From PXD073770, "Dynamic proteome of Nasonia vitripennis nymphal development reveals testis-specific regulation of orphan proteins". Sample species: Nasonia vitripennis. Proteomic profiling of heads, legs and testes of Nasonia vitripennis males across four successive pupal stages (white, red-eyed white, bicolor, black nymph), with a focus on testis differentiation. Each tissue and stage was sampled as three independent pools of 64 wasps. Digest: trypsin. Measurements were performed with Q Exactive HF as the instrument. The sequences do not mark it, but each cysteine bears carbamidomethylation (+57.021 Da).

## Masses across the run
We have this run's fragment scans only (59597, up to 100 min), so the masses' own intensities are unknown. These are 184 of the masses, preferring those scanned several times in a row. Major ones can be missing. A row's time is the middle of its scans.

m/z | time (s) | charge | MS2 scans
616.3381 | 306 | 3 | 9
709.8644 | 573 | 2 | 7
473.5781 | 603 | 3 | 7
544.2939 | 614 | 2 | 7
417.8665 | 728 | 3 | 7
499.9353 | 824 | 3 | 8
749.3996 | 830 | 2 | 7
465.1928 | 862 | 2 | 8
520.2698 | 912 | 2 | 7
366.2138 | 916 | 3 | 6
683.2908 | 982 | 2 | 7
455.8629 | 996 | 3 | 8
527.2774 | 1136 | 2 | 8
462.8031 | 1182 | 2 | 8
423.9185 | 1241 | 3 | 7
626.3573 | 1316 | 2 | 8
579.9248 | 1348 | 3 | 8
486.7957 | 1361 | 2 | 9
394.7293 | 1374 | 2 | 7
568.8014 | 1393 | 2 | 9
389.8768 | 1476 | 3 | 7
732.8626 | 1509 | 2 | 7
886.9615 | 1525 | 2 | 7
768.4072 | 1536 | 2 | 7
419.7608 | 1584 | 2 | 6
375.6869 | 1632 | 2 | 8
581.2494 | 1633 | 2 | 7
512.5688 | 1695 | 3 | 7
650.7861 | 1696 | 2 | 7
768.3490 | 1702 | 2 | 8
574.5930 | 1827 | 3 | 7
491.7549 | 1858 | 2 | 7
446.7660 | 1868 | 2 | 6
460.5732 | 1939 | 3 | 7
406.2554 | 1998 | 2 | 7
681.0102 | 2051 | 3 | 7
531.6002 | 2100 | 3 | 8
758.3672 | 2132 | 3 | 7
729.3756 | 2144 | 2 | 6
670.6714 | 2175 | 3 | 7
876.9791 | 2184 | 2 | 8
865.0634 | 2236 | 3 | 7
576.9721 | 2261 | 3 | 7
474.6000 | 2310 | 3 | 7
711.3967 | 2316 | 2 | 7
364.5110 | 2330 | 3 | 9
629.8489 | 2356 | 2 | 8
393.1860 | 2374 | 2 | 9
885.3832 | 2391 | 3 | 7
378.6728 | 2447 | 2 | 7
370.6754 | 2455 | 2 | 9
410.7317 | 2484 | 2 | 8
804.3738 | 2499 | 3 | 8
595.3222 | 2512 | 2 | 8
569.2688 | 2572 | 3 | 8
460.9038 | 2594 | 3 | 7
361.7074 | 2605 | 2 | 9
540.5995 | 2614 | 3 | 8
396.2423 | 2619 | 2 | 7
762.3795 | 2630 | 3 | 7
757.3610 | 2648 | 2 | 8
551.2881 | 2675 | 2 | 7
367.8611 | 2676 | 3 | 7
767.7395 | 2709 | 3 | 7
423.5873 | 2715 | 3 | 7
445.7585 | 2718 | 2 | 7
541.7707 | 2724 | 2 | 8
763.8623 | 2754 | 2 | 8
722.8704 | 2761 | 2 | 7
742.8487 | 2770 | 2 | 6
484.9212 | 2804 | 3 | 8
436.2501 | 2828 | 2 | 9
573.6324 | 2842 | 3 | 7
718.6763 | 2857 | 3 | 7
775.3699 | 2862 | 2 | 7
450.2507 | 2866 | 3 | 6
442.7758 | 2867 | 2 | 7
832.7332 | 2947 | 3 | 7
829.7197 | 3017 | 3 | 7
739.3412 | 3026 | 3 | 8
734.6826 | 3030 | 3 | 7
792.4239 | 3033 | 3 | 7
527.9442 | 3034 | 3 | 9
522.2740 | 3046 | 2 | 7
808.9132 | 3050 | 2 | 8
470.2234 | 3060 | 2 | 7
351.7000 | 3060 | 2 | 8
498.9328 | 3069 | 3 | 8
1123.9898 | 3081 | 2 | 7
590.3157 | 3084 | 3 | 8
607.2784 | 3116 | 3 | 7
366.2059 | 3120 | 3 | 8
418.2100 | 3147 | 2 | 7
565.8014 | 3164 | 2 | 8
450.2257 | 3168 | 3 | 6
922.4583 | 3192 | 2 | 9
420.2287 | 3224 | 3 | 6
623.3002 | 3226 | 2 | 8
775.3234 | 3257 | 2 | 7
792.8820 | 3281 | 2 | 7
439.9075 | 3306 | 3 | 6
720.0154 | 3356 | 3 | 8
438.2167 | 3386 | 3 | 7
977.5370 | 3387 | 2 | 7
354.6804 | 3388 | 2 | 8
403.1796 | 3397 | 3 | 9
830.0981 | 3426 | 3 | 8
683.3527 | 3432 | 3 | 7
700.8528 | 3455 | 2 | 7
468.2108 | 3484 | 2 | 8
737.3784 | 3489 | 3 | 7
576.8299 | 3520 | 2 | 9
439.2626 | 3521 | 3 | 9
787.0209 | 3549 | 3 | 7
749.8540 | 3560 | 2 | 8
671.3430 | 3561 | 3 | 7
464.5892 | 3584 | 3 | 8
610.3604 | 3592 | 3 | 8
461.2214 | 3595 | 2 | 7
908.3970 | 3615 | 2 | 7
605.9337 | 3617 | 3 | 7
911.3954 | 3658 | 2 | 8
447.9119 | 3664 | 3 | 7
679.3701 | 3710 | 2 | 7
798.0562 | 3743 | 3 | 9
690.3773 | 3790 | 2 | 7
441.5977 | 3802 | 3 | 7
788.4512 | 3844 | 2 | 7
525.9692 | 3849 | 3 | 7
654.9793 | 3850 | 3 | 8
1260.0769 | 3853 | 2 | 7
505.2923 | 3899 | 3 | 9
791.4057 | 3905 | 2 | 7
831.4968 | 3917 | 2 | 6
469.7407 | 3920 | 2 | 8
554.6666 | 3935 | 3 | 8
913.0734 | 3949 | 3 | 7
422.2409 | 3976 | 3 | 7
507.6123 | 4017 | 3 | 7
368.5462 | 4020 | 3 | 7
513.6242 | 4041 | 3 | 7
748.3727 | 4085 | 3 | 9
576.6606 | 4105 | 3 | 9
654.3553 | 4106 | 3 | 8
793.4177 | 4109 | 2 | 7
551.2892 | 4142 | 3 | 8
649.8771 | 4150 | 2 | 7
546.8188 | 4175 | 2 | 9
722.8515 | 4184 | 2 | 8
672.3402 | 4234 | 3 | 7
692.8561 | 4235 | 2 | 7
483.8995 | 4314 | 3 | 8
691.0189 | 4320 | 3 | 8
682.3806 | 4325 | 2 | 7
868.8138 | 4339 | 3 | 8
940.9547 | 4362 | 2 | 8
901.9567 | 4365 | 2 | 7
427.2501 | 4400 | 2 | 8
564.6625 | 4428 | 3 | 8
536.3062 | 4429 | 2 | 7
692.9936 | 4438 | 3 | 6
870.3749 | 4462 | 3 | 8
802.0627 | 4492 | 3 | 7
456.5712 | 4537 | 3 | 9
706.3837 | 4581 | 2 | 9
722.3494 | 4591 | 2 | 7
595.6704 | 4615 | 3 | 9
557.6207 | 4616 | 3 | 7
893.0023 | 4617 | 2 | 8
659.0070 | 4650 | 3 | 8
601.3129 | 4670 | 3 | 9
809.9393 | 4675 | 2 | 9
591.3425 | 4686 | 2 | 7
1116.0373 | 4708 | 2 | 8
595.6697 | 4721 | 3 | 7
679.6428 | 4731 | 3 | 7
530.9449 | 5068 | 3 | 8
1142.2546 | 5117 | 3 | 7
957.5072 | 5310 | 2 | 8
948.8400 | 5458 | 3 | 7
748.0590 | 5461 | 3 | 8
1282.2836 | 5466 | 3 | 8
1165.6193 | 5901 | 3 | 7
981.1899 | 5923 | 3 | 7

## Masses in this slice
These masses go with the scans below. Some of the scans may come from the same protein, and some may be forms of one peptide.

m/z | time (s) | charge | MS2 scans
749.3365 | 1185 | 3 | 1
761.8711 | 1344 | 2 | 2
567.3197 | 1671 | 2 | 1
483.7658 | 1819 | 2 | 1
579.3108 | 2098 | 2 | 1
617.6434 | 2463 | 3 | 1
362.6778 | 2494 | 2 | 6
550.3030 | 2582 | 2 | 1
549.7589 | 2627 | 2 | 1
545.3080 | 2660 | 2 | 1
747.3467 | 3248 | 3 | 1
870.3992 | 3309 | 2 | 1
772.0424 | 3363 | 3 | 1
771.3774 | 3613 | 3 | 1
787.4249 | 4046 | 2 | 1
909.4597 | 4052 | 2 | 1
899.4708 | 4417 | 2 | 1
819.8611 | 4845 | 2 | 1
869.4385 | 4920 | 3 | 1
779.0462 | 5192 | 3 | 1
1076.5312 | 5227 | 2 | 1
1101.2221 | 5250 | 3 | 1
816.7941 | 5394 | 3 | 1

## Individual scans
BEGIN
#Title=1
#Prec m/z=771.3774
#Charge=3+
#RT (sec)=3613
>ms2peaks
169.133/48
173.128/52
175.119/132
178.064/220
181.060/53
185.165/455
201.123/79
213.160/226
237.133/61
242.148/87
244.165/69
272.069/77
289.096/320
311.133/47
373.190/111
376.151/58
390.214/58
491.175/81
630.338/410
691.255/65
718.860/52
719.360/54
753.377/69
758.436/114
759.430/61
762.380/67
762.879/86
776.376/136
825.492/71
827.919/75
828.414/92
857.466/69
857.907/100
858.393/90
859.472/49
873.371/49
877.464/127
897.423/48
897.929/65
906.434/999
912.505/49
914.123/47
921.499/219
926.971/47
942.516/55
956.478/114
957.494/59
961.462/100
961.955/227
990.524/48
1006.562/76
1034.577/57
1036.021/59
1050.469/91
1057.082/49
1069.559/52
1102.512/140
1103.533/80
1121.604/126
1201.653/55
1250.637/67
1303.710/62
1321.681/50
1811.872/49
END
Interpreted peaks: 175.119 = y1, 630.338 = y5, 758.436 = y6, 921.499 = y7, 1034.577 = y8, 1121.604 = y9, 1250.637 = y10, 1321.681 = y11, 718.860 = y12^2+, 776.376 = y13^2+, 857.907 = y14^2+, 1811.872 = y15, 906.434 = y15^2+, 1050.469 = y17^2+, 213.160 = b2, 373.190 = b3, 897.423 = y15-H2O^2+, 897.929 = y15-NH3^2+, 961.462 = y16-H2O^2+, 961.955 = y16-NH3^2+, 858.393 = b7-H2O, 185.165 = a2, 173.128 = int(SI-CO), 201.123 = int(SI), 289.096 = int(CQ), 376.151 = int(PYD), 491.175 = int(PYDD), 691.255 = int(PYDDAE), 719.360 = y12^2+ isotope
Rank 1: LVCQPYDDAESIYKPMVQR
P(correct): 90%
Also possible: -
Source protein: Xylulose kinase (100120639, A0A7M7HER1)

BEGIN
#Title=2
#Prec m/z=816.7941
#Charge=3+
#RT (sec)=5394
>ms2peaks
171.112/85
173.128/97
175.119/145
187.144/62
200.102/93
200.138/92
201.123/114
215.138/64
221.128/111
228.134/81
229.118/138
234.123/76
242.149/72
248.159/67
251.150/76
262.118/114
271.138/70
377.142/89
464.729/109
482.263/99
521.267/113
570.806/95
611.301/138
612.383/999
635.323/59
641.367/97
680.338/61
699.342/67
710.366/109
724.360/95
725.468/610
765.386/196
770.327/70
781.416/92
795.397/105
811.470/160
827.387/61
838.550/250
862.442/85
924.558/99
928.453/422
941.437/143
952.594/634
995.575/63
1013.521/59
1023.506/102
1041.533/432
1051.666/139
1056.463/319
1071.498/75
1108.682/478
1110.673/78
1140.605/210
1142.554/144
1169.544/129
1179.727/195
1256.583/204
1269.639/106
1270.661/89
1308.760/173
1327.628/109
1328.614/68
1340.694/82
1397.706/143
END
Interpreted peaks: 175.119 = y1, 612.383 = y5, 725.468 = y6, 838.550 = y7, 952.594 = y8, 1051.666 = y9, 1108.682 = y10, 1179.727 = y11, 1308.760 = y12, 251.150 = b2, 765.386 = b8, 928.453 = b9, 464.729 = b9^2+, 1041.533 = b10, 521.267 = b10^2+, 1140.605 = b11, 570.806 = b11^2+, 1269.639 = b12, 635.323 = b12^2+, 1340.694 = b13, 1397.706 = b14, 862.442 = b17^2+, 187.144 = int(TI-CO), 200.138 = int(NI-CO), 201.123 = int(ID-CO), 215.138 = int(TI), 228.134 = int(NI), 229.118 = int(ID), 271.138 = int(GVN)
Rank 1: IHGAGTIDYLVEAGVNILPNLLR
P(correct): 99%
Also possible: -
Source protein: Uncharacterized protein (100122512, A0A7M7IP98)
Probably co-isolated: IGIASQALGIAQASLDCAVEYATK, 3+, precursor 817.42. Ions: 171.112 = b2, 248.159 = y2, 482.263 = y4, 611.301 = y5, 710.366 = y6, 811.470 = b9, 941.437 = y8, 1056.463 = y9, 1169.544 = y10, 1256.583 = y11

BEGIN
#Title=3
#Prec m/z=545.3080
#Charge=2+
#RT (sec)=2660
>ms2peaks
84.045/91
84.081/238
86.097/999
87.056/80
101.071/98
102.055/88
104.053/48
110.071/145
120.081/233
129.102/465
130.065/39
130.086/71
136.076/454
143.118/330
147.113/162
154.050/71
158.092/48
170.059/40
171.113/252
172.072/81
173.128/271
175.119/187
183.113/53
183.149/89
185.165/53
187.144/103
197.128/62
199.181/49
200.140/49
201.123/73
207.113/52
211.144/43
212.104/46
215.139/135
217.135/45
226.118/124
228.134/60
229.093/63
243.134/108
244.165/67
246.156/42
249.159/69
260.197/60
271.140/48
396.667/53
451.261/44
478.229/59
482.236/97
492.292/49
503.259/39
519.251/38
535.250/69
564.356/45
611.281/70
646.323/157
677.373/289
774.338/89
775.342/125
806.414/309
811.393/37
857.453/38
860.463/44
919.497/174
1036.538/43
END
Interpreted peaks: 175.119 = y1, 246.156 = y2, 492.292 = y4, 677.373 = y6, 806.414 = y7, 919.497 = y8, 171.113 = b2, 158.092 = y1-NH3, 143.118 = a2, 84.045 = E-H2O immonium, 86.097 = L/I immonium, 101.071 = Q immonium, 102.055 = E immonium, 120.081 = F immonium
Rank 1: AVIEGQFVAR
P(correct): 99%
Also possible: -
Source protein: Xylulose kinase (100120639, A0A7M7HER1)
Probably co-isolated: KADYPAPIYESYGR, 3+, precursor 543.93. Ions: 200.140 = b2, 478.229 = b4, 482.236 = y4, 611.281 = y5, 646.323 = b6, 774.338 = y6

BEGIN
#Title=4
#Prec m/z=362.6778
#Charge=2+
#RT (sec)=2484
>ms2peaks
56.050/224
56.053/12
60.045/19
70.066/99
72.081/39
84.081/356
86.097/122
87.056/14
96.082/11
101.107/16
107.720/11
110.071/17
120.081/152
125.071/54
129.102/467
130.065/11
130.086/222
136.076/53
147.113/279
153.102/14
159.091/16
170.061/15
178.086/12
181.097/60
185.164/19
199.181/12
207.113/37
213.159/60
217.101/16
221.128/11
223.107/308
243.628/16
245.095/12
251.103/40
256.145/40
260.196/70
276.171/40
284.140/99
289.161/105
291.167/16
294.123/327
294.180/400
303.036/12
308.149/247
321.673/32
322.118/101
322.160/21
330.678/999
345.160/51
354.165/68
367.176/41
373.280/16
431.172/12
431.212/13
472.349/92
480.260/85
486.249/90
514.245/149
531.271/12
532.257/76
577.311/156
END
Interpreted peaks: none made
Rank 1: no reliable match

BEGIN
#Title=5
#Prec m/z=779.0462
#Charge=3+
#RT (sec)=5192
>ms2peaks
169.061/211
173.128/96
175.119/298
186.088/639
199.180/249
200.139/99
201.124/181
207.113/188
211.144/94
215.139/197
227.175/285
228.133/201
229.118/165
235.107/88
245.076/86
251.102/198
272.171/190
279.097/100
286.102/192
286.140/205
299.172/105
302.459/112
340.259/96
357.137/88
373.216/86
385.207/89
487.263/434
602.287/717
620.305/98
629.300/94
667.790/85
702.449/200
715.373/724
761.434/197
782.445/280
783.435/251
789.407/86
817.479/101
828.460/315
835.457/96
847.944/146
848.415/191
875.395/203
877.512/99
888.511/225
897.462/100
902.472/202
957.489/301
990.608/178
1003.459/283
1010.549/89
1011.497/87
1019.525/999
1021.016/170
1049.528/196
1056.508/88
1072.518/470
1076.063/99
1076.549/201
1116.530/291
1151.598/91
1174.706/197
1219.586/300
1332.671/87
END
Interpreted peaks: 175.119 = y1, 272.171 = y2, 373.216 = y3, 487.263 = y4, 602.287 = y5, 715.373 = y6, 828.460 = y7, 957.489 = y8, 1072.518 = y9, 1219.586 = y10, 1332.671 = y11, 875.395 = b8, 1003.459 = b9, 1116.530 = b10, 286.102 = b3-H2O, 357.137 = b4-H2O
Rank 1: DSTAGKEWQLFDELLDNTPR
P(correct): 99%
Also possible: -
Source protein: Xylulose kinase (100120639, A0A7M7HER1)

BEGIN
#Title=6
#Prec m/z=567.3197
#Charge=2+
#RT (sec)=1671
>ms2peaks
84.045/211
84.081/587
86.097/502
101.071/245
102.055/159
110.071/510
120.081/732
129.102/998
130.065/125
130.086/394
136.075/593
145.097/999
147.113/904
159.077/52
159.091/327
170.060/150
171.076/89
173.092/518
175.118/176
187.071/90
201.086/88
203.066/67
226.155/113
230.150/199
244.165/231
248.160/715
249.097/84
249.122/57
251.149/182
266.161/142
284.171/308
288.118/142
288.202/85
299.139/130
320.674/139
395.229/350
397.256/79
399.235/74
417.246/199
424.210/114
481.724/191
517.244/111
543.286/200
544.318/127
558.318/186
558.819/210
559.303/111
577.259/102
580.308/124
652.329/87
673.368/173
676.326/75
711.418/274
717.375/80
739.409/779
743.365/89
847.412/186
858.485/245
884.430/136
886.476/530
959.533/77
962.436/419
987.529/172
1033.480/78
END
Interpreted peaks: 147.113 = y1, 248.160 = y2, 395.229 = y3, 399.235 = b3, 543.286 = b5, 320.674 = b6^2+, 739.409 = b7, 886.476 = b8, 987.529 = b9, 129.102 = y1-H2O, 130.086 = y1-NH3, 230.150 = y2-H2O, 847.412 = y8-NH3, 424.210 = y8-NH3^2+, 711.418 = a7, 858.485 = a8, 959.533 = a9, 558.318 = precursor-H2O^2+, 84.045 = E-H2O immonium, 84.081 = K-NH3 immonium, 86.097 = L/I immonium, 102.055 = E immonium, 120.081 = F immonium, 558.819 = precursor-H2O^2+ isotope
Rank 1: RIEGSPVFTK
P(correct): 99%
Also possible: -
Source protein: Aminopeptidase (A0A7M7GI85)

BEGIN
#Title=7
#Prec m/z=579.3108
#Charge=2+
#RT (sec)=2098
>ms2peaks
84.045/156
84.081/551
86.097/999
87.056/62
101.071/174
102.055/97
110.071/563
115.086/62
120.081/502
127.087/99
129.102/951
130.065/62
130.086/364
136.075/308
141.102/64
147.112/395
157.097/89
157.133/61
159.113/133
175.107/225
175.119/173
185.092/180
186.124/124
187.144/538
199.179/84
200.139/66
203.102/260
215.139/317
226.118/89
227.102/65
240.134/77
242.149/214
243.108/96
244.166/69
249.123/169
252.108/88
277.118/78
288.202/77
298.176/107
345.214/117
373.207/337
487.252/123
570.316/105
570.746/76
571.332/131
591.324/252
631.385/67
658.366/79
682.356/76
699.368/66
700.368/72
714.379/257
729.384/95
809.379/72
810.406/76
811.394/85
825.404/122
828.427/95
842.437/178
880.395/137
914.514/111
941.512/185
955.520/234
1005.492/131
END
Interpreted peaks: 147.112 = y1, 373.207 = y3, 487.252 = y4, 714.379 = y6, 842.437 = y7, 955.520 = y8, 203.102 = b2, 129.102 = y1-H2O, 130.086 = y1-NH3, 825.404 = y7-NH3, 185.092 = b2-H2O, 298.176 = b3-H2O, 175.107 = a2, 84.045 = E-H2O immonium, 84.081 = K-NH3 immonium, 86.097 = L/I immonium, 87.056 = N immonium, 101.071 = Q immonium, 102.055 = E immonium
Rank 1: TTLQNLNPEK
P(correct): 99%
Also possible: -
Source protein: Xylulose kinase (100120639, A0A7M7HER1)

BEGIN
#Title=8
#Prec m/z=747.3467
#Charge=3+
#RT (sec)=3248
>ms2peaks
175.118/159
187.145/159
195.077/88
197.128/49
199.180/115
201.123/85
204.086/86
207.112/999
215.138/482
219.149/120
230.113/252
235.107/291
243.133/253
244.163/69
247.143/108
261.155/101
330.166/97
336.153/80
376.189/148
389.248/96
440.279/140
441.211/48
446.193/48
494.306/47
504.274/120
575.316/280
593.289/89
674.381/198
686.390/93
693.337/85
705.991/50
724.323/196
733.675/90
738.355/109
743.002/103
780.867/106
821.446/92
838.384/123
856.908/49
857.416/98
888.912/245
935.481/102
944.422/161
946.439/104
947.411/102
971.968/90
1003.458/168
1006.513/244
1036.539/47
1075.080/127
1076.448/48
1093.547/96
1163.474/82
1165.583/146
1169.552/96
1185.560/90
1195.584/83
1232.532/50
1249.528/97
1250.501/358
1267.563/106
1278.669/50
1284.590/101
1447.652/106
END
Interpreted peaks: 261.155 = y2, 389.248 = y3, 504.274 = y4, 575.316 = y5, 674.381 = y6, 821.446 = y7, 935.481 = y8, 1169.552 = y10, 1284.590 = y11, 1447.652 = y12, 724.323 = y12^2+, 780.867 = y13^2+, 838.384 = y14^2+, 888.912 = y15^2+, 1003.458 = y17^2+, 235.107 = b2, 336.153 = b3, 1267.563 = y11-NH3, 856.908 = y15-CH4SO^2+, 944.422 = y16-NH3^2+, 207.112 = a2, 219.149 = int(FV-CO), 230.113 = int(TQ), 247.143 = int(FV), 330.166 = int(TDI), 857.416 = y15-CH4SO^2+ isotope
Rank 1: SFTQTDIYDSM(+15.99)NFVADKNK
P(correct): 99%
Also possible: -
Source protein: Aminopeptidase (A0A7M7GI85)
Probably co-isolated: TLIEEEGLNPLHK, 2+, precursor 746.90. Ions: 215.138 = b2, 494.306 = y4, 1036.539 = y9, 1165.583 = y10, 1278.669 = y11

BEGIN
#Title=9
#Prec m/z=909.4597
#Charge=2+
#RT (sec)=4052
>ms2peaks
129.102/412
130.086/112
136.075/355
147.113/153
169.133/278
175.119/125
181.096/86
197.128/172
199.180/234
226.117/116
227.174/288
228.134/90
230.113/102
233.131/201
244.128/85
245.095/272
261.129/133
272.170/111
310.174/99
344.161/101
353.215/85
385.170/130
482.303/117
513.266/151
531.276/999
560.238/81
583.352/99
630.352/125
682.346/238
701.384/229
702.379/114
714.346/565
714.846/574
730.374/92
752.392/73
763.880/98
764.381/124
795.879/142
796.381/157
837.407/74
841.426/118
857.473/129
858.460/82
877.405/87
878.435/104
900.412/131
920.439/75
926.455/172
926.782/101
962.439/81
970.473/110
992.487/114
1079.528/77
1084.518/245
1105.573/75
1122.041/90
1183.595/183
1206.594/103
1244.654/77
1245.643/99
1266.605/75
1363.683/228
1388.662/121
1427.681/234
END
Interpreted peaks: 175.119 = y1, 272.170 = y2, 482.303 = y4, 583.352 = y5, 841.426 = y7, 970.473 = y8, 1084.518 = y9, 1183.595 = y10, 1427.681 = y12, 714.346 = y12^2+, 795.879 = y13^2+, 227.174 = b2, 1363.683 = y12-CH4SO, 682.346 = y12-CH4SO^2+, 199.180 = a2, 344.161 = int(PM(+15.99)V), 136.075 = Y immonium, 714.846 = y12^2+ isotope, 796.381 = y13^2+ isotope
Rank 1: LLYPM(+15.99)VNEEETPLPR as its M+1 isotope
P(correct): 98%
Also possible: -
Source protein: Ran-binding protein 9 (A0A7M7Q309)

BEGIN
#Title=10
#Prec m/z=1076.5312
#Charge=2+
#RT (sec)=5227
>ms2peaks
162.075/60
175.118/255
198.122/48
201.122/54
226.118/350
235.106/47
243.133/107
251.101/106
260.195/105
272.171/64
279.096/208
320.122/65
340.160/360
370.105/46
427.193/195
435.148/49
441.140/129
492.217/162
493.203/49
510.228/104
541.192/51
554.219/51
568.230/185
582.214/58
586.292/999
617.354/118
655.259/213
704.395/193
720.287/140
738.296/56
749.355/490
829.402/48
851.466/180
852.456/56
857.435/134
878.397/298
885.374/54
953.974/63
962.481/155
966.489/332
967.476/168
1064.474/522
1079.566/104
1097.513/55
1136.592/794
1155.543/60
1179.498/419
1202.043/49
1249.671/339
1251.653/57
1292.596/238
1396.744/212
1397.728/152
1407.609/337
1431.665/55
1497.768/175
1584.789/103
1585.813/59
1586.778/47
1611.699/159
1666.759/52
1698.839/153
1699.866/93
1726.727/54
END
Interpreted peaks: 260.195 = y2, 617.354 = y5, 704.395 = y6, 851.466 = y7, 966.489 = y8, 1079.566 = y9, 1136.592 = y10, 1249.671 = y11, 1396.744 = y12, 1497.768 = y13, 1584.789 = y14, 1698.839 = y15, 962.481 = y17^2+, 568.230 = b5, 655.259 = b6, 953.974 = y17-NH3^2+, 738.296 = b7-H2O, 885.374 = b8-H2O, 1431.665 = b13-NH3, 340.160 = int(PQN), 427.193 = int(PQNS)
Rank 1: (+42.01)-GEPQNSTFLGLDFSTQQLK
P(correct): 99%
Also possible: -
Source protein: Xylulose kinase (100120639, A0A7M7HER1)
Probably co-isolated: YDFDGFDLDWEYPGAADR, 2+, precursor 1076.45. Ions: 175.118 = y1, 279.096 = b2, 541.192 = b4, 586.292 = y6, 749.355 = y7, 878.397 = y8, 1064.474 = y9, 1179.498 = y10, 1407.609 = y12, 1611.699 = y14, 1726.727 = y15

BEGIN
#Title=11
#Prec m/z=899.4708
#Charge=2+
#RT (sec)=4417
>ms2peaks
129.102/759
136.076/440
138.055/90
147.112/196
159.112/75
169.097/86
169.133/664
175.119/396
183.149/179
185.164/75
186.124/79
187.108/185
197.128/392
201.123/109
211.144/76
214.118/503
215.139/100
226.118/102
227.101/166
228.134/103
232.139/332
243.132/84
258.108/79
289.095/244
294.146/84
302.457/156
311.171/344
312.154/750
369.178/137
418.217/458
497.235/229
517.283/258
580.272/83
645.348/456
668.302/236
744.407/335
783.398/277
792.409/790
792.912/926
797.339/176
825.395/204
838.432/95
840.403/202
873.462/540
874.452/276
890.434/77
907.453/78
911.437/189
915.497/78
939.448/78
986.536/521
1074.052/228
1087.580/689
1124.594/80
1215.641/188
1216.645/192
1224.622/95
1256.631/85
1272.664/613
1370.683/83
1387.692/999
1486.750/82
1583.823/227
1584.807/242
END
Interpreted peaks: 175.119 = y1, 232.139 = y2, 418.217 = y3, 517.283 = y4, 645.348 = y5, 744.407 = y6, 873.462 = y7, 986.536 = y8, 1087.580 = y9, 1215.641 = y10, 1272.664 = y11, 1387.692 = y12, 1486.750 = y13, 1583.823 = y14, 792.409 = y14^2+, 214.118 = b2, 311.171 = b3, 1370.683 = y12-NH3, 783.398 = y14-H2O^2+, 294.146 = b3-NH3, 907.453 = b9-NH3, 186.124 = a2, 169.133 = int(PV-CO), 197.128 = int(PV), 215.139 = int(TL), 228.134 = int(VQ), 243.132 = int(LE), 312.154 = int(PVD), 369.178 = int(PVDG), 497.235 = int(PVDGQ), 792.912 = y14^2+ isotope, 1216.645 = y10 isotope
Rank 1: VNPVDGQTLEVQVWGR as its M+1 isotope
P(correct): 99%
Also possible: -
Source protein: Aminopeptidase (A0A7M7GI85)

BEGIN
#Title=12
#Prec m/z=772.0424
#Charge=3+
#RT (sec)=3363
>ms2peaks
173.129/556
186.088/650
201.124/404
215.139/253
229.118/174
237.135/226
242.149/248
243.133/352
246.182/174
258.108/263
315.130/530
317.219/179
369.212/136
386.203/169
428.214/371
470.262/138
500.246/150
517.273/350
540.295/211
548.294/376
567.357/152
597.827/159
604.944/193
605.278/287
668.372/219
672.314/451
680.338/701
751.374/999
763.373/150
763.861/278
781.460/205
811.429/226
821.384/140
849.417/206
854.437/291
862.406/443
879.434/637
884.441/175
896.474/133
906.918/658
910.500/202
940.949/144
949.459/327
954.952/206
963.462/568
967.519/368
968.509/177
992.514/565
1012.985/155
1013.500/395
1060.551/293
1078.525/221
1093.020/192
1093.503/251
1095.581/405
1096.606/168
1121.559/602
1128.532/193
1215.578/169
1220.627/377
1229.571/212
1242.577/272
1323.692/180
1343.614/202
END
Interpreted peaks: 237.135 = b2, 1078.525 = b10, 1215.578 = b11, 821.384 = b15^2+, 906.918 = b17^2+, 963.462 = b18^2+, 258.108 = y3-H2O, 954.952 = b18-NH3^2+
Rank 1: VHDNGDVELVHPSQNNGLLEGA
P(correct): 90%
Also possible: -
Source protein: Flavin-containing monooxygenase (A0A7M7ITC8)
Probably co-isolated: NAEIKPSNLQVELQAYNQQK, 3+, precursor 772.41. Ions: 186.088 = b2, 315.130 = b3, 428.214 = b4, 517.273 = y4, 680.338 = y5, 751.374 = y6, 854.437 = b8, 879.434 = y7, 967.519 = b9, 992.514 = y8, 1095.581 = b10, 1121.559 = y9, 1220.627 = y10, 1323.692 = b12

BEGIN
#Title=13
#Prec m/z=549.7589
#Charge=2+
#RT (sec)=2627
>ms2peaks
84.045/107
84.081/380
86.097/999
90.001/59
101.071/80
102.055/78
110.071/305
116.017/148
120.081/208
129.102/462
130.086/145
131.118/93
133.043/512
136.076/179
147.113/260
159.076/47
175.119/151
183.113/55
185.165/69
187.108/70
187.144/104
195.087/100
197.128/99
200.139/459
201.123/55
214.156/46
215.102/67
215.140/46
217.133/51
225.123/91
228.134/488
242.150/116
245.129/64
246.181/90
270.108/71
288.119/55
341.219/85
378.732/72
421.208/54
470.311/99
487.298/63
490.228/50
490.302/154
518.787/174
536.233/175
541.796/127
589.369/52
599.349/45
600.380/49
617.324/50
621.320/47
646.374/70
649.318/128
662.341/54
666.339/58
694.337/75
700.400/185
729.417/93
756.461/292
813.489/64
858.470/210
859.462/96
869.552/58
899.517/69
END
Interpreted peaks: none made
Rank 1: no reliable match

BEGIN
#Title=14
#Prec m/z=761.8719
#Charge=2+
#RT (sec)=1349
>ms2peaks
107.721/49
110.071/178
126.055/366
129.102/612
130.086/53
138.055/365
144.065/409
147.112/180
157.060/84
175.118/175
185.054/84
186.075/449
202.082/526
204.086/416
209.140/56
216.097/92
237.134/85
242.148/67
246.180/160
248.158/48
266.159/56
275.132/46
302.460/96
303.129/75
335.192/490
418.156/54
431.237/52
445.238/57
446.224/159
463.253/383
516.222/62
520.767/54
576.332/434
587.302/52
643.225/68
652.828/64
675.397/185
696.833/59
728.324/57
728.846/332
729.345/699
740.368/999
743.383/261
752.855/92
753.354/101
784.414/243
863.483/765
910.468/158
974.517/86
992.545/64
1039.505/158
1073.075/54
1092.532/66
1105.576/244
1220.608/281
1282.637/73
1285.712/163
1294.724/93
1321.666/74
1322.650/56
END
Interpreted peaks: 147.112 = y1, 248.158 = y2, 335.192 = y3, 463.253 = y4, 576.332 = y5, 675.397 = y6, 863.483 = y8, 1105.576 = y10, 1220.608 = y11, 1321.666 = y12, 202.082 = b2, 303.129 = b3, 418.156 = b4, 129.102 = y1-H2O, 130.086 = y1-NH3, 445.238 = y4-H2O, 446.224 = y4-NH3, 974.517 = y9-NH3, 652.828 = y12-NH3^2+, 185.054 = b2-NH3, 643.225 = b6-NH3, 275.132 = a3, 752.855 = precursor-H2O^2+, 753.354 = precursor-NH3^2+
Rank 1: SNTDNQTSVIQSTK
P(correct): 99%
Also possible: -
Source protein: Ran-binding protein 9 (A0A7M7Q309)

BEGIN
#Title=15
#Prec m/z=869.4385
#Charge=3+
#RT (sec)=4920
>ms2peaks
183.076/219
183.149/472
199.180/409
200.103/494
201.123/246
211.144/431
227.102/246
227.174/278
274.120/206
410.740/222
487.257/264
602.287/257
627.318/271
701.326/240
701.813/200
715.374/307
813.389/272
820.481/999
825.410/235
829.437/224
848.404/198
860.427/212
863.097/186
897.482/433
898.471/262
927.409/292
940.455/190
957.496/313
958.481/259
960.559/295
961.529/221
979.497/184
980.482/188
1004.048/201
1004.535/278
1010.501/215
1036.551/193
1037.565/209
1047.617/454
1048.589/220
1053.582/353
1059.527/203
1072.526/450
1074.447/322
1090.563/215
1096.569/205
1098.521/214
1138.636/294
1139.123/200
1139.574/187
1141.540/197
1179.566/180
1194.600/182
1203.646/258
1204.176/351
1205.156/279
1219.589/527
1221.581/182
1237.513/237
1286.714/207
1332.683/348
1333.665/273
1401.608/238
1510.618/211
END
Interpreted peaks: 487.257 = y4, 602.287 = y5, 715.374 = y6, 957.496 = y8, 1072.526 = y9, 1219.589 = y10, 1332.683 = y11, 829.437 = b8, 958.481 = b9, 1059.527 = b18^2+, 627.318 = b6-NH3, 863.097 = precursor-NH3^3+
Rank 1: IRDSTAGKEWQLFDELLDNTPR as its M+2 isotope
P(correct): 85%
Also possible: IRDSTAGKEWQ(+0.98)LFDELLDNTPR as its M+1 isotope, 5%
Either deamidation, or the instrument picked a heavier isotope.
Source protein: Xylulose kinase (100120639, A0A7M7HER1)

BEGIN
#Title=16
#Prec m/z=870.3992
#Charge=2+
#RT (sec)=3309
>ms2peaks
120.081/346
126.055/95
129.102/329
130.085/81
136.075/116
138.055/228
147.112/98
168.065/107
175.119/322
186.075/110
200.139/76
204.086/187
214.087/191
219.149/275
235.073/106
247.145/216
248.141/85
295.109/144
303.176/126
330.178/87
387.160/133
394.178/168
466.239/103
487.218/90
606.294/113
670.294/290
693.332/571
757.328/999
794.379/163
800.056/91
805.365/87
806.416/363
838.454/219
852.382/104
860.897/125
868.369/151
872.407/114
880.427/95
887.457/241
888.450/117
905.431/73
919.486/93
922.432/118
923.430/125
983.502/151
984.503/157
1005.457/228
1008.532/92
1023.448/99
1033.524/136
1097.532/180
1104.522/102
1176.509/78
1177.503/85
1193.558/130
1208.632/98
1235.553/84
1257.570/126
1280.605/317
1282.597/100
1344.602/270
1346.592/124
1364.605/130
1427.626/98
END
Interpreted peaks: 175.119 = y1, 1005.457 = y9, 1104.522 = y10, 1235.553 = y11, 1364.605 = y12, 1346.592 = y12-H2O, 487.218 = b4-H2O, 120.081 = F immonium
Rank 1: Q(+0.98)FVEMVNGTDSEINR
P(correct): 80%
Also possible: -
Source protein: Ran-binding protein 9 (A0A7M7Q309), if the peptide is right

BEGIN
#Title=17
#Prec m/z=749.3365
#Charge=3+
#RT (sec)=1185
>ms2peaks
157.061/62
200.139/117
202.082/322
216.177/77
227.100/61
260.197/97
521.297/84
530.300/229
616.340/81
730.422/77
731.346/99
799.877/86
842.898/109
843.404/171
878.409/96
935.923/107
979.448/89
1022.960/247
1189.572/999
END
Interpreted peaks: 616.340 = y6, 842.898 = y16^2+, 878.409 = y17^2+, 935.923 = y18^2+, 979.448 = y19^2+, 1022.960 = y20^2+, 202.082 = b2, 843.404 = y16^2+ isotope
Rank 1: SNSSDASSATQHQVDDAAAQQK
P(correct): 90%
Also possible: -
Source protein: Uncharacterized protein (A0A7M7QV41)

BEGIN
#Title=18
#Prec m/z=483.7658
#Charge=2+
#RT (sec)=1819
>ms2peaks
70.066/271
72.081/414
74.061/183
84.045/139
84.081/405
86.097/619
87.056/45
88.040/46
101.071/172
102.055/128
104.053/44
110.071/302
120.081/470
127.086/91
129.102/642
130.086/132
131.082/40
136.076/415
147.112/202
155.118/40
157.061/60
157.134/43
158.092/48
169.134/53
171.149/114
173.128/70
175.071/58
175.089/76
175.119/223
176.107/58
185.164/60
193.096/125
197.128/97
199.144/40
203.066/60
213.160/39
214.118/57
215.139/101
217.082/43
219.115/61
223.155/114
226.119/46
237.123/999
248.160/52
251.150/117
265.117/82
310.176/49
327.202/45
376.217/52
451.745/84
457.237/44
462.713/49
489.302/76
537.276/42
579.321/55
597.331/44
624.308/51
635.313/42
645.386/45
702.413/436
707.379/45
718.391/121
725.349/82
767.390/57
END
Interpreted peaks: 147.112 = y1, 248.160 = y2, 376.217 = y3, 489.302 = y4, 645.386 = y6, 702.413 = y7, 265.117 = b2, 129.102 = y1-H2O, 130.086 = y1-NH3, 74.061 = a1, 237.123 = a2, 185.164 = int(VL-CO), 213.160 = int(VL), 214.118 = int(GGV), 327.202 = int(GGVL), 72.081 = V immonium, 84.045 = Q-NH3 immonium, 84.081 = K-NH3 immonium, 86.097 = L/I immonium, 101.071 = Q immonium, 136.076 = Y immonium
Rank 1: TYGGVLQTK
P(correct): 99%
Also possible: -
Source protein: Xylulose kinase (100120639, A0A7M7HER1)

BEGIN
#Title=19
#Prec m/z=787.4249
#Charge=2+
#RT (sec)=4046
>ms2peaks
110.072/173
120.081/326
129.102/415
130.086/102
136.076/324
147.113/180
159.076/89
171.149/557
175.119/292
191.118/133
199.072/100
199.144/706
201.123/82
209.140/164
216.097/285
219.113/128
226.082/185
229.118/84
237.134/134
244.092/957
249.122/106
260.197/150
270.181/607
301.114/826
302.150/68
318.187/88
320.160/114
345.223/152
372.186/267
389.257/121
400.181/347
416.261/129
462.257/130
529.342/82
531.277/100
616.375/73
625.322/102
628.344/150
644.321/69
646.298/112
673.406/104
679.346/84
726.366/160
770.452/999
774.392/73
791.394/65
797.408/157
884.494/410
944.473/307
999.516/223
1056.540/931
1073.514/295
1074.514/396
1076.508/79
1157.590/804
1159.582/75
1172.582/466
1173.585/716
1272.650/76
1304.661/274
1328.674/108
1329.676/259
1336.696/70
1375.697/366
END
Interpreted peaks: 175.119 = y1, 345.223 = y3, 416.261 = y4, 529.342 = y5, 616.375 = y6, 770.452 = y8, 884.494 = y9, 999.516 = y10, 1056.540 = y11, 1157.590 = y12, 1304.661 = y13, 1375.697 = y14, 199.144 = b2, 270.181 = b3, 644.321 = y13-NH3^2+, 679.346 = y14-H2O^2+, 171.149 = a2, 159.076 = int(TG), 191.118 = int(AF-CO), 201.123 = int(SL), 219.113 = int(AF), 249.122 = int(FT), 302.150 = int(AFT-H2O), 320.160 = int(AFT), 120.081 = F immonium
Rank 1: VVAFTGDNPGSLAGLR
P(correct): 90%
Also possible: -
Source protein: Xylulose kinase (100120639, A0A7M7HER1)
Probably co-isolated: NEGVVEFATYSDLK, 2+, precursor 786.38. Ions: 147.113 = y1, 244.092 = b2, 260.197 = y2, 301.114 = b3, 400.181 = b4, 462.257 = y4, 625.322 = y5, 726.366 = y6, 944.473 = y8, 1073.514 = y9, 1172.582 = y10, 1328.674 = y12

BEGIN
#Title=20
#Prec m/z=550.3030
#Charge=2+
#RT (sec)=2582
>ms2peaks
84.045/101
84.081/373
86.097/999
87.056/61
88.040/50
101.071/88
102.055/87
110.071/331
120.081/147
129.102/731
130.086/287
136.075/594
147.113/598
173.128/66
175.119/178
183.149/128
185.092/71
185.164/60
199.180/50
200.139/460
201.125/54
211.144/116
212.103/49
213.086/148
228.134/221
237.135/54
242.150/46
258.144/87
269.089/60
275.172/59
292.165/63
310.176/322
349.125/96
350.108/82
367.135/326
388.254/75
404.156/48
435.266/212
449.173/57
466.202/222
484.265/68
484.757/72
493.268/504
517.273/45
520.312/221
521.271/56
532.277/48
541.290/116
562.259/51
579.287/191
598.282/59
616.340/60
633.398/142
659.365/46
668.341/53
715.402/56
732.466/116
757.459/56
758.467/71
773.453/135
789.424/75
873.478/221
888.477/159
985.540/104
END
Interpreted peaks: 147.113 = y1, 310.176 = y2, 520.312 = y4, 633.398 = y5, 732.466 = y6, 435.266 = y7^2+, 367.135 = b3, 466.202 = b4, 579.287 = b5, 789.424 = b7, 129.102 = y1-H2O, 130.086 = y1-NH3, 292.165 = y2-H2O, 349.125 = b3-H2O, 350.108 = b3-NH3, 449.173 = b4-NH3, 562.259 = b5-NH3, 88.040 = a1, 541.290 = precursor-NH3^2+, 183.149 = int(LP-CO), 211.144 = int(LP), 237.135 = int(HV), 84.081 = K-NH3 immonium, 86.097 = L/I immonium, 87.056 = N immonium, 110.071 = H immonium, 136.075 = Y immonium
Rank 1: DNHVLPLYK as its M+1 isotope
P(correct): 99%
Also possible: -
Source protein: Flavin-containing monooxygenase (A0A7M7ITC8)

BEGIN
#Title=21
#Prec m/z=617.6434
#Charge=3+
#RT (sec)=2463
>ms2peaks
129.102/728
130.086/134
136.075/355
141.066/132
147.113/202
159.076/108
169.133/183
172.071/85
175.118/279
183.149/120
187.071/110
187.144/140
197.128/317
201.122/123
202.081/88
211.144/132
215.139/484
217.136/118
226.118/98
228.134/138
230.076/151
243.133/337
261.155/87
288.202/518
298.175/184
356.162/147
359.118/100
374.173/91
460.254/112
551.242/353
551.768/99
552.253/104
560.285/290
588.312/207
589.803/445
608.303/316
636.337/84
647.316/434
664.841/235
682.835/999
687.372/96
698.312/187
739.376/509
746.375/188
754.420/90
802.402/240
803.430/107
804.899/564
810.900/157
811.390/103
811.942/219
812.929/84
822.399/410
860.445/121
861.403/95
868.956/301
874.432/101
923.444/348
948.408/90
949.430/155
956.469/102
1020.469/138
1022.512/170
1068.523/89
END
Interpreted peaks: 175.118 = y1, 589.803 = y10^2+, 647.316 = y11^2+, 682.835 = y12^2+, 739.376 = y13^2+, 804.899 = y14^2+, 243.133 = b2, 374.173 = b3, 356.162 = b3-H2O, 215.139 = a2
Rank 1: ELMLADANELHGRPER
P(correct): 90%
Also possible: -
Source protein: Flavin-containing monooxygenase (A0A7M7ITC8)

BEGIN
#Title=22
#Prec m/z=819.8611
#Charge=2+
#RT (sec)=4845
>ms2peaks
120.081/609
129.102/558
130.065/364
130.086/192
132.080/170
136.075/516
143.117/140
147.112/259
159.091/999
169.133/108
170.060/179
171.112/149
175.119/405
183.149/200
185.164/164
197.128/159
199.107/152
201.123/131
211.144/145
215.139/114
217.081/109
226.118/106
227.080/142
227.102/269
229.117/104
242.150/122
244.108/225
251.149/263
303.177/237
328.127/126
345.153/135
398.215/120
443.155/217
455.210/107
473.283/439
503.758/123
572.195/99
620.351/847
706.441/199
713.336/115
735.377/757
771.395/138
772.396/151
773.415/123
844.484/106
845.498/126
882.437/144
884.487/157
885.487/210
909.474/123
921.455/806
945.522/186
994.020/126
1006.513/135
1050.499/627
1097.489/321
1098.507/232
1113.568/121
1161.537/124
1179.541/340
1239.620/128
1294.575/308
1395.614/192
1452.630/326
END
Interpreted peaks: 175.119 = y1, 303.177 = y2, 473.283 = y4, 620.351 = y5, 735.377 = y6, 921.455 = y7, 1050.499 = y8, 1179.541 = y9, 1294.575 = y10, 1395.614 = y11, 1452.630 = y12, 244.108 = b2, 345.153 = b3, 1161.537 = y9-H2O, 143.117 = int(GL-CO), 171.112 = int(GL), 217.081 = int(TD), 242.150 = int(LQ), 120.081 = F immonium, 159.091 = W immonium
Rank 1: WGTDEEWDFGLQR
P(correct): 99%
Also possible: -
Source protein: Aminopeptidase (A0A7M7GI85)

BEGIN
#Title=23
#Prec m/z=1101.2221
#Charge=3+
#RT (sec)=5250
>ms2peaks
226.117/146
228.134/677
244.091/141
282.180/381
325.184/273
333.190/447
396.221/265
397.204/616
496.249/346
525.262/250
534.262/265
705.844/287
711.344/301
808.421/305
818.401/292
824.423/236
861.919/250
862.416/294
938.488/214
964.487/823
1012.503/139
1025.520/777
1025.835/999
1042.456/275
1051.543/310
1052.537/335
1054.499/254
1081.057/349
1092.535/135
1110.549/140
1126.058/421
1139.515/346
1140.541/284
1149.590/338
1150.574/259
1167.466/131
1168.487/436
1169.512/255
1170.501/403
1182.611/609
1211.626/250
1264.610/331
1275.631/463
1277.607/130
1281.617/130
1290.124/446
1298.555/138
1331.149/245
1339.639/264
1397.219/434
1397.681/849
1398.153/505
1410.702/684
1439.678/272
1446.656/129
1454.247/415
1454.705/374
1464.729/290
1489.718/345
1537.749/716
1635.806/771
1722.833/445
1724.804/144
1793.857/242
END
Interpreted peaks: 333.190 = y2, 496.249 = y3, 808.421 = y6, 1410.702 = y11, 705.844 = y11^2+, 1635.806 = y13, 818.401 = y13^2+, 1722.833 = y14, 861.919 = y14^2+, 1793.857 = y15, 1126.058 = y19^2+, 1182.611 = y20^2+, 1275.631 = y21^2+, 1537.749 = y26^2+, 228.134 = b2, 325.184 = b3, 396.221 = b4, 938.488 = b8, 1051.543 = b9, 1281.617 = b11, 1339.639 = b24^2+, 1264.610 = b11-NH3, 1331.149 = b24-NH3^2+, 282.180 = int(LPA), 397.204 = int(PAID), 525.262 = int(PAIDQ), 711.344 = int(PAIDQW), 862.416 = y14^2+ isotope, 1052.537 = b9 isotope
Rank 1: NLPAIDQWLTENLASPQPFDKDALQYWK
P(correct): 90%
Also possible: -
Source protein: Aminopeptidase (A0A7M7GI85)

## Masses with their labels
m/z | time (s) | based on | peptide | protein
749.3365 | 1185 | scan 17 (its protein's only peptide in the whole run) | SNSSDASSATQHQVDDAAAQQK | Uncharacterized protein (A0A7M7QV41) (rests on one peptide)
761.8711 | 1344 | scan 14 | SNTDNQTSVIQSTK | Ran-binding protein 9 (A0A7M7Q309)
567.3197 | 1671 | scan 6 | RIEGSPVFTK | Aminopeptidase (A0A7M7GI85)
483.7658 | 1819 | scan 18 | TYGGVLQTK | Xylulose kinase (A0A7M7HER1)
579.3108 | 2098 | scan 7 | TTLQNLNPEK | Xylulose kinase (A0A7M7HER1)
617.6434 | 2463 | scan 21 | ELMLADANELHGRPER | Flavin-containing monooxygenase (A0A7M7ITC8)
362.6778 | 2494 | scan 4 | unknown | -
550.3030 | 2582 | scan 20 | DNHVLPLYK as its M+1 isotope | Flavin-containing monooxygenase (A0A7M7ITC8)
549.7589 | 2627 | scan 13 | unknown | -
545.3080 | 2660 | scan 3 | AVIEGQFVAR | Xylulose kinase (A0A7M7HER1)
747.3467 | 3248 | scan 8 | SFTQTDIYDSM(+15.99)NFVADKNK | Aminopeptidase (A0A7M7GI85)
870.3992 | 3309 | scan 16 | Q(+0.98)FVEMVNGTDSEINR (uncertain) | Ran-binding protein 9 (A0A7M7Q309), if the peptide is right
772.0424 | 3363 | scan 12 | VHDNGDVELVHPSQNNGLLEGA | Flavin-containing monooxygenase (A0A7M7ITC8)
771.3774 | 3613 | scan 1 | LVCQPYDDAESIYKPMVQR | Xylulose kinase (A0A7M7HER1)
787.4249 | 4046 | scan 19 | VVAFTGDNPGSLAGLR | Xylulose kinase (A0A7M7HER1)
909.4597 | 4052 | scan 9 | LLYPM(+15.99)VNEEETPLPR as its M+1 isotope | Ran-binding protein 9 (A0A7M7Q309)
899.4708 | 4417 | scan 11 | VNPVDGQTLEVQVWGR as its M+1 isotope | Aminopeptidase (A0A7M7GI85)
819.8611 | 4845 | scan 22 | WGTDEEWDFGLQR | Aminopeptidase (A0A7M7GI85)
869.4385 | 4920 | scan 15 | IRDSTAGKEWQLFDELLDNTPR as its M+2 isotope | Xylulose kinase (A0A7M7HER1)
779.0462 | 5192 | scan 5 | DSTAGKEWQLFDELLDNTPR | Xylulose kinase (A0A7M7HER1)
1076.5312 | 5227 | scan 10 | (+42.01)-GEPQNSTFLGLDFSTQQLK | Xylulose kinase (A0A7M7HER1)
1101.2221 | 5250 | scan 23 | NLPAIDQWLTENLASPQPFDKDALQYWK | Aminopeptidase (A0A7M7GI85)
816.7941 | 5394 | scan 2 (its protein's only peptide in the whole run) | IHGAGTIDYLVEAGVNILPNLLR | Uncharacterized protein (A0A7M7IP98) (rests on one peptide)

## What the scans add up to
- Scans 1, 3, 5, 7, 10, 15, 18 and 19: 8 peptides of Xylulose kinase (100120639, A0A7M7HER1). These scans cover residues 2-20, 47-55, 110-119, 274-289, 346-367, 411-420 and 501-519 of its 535 residues.
- Scans 6, 8, 11, 22 and 23: 5 peptides of Aminopeptidase (A0A7M7GI85). These scans cover residues 268-283, 494-512, 705-714, 795-807 and 954-981 of its 994 residues.
- Scans 9 and 14: 2 peptides of Ran-binding protein 9 (A0A7M7Q309). These scans cover residues 28-42 and 339-352 of its 576 residues. Scan 16 may belong here too.
- Scans 12, 20 and 21: 3 peptides of Flavin-containing monooxygenase (A0A7M7ITC8). These scans cover residues 377-385, 431-446 and 500-521 of its 521 residues.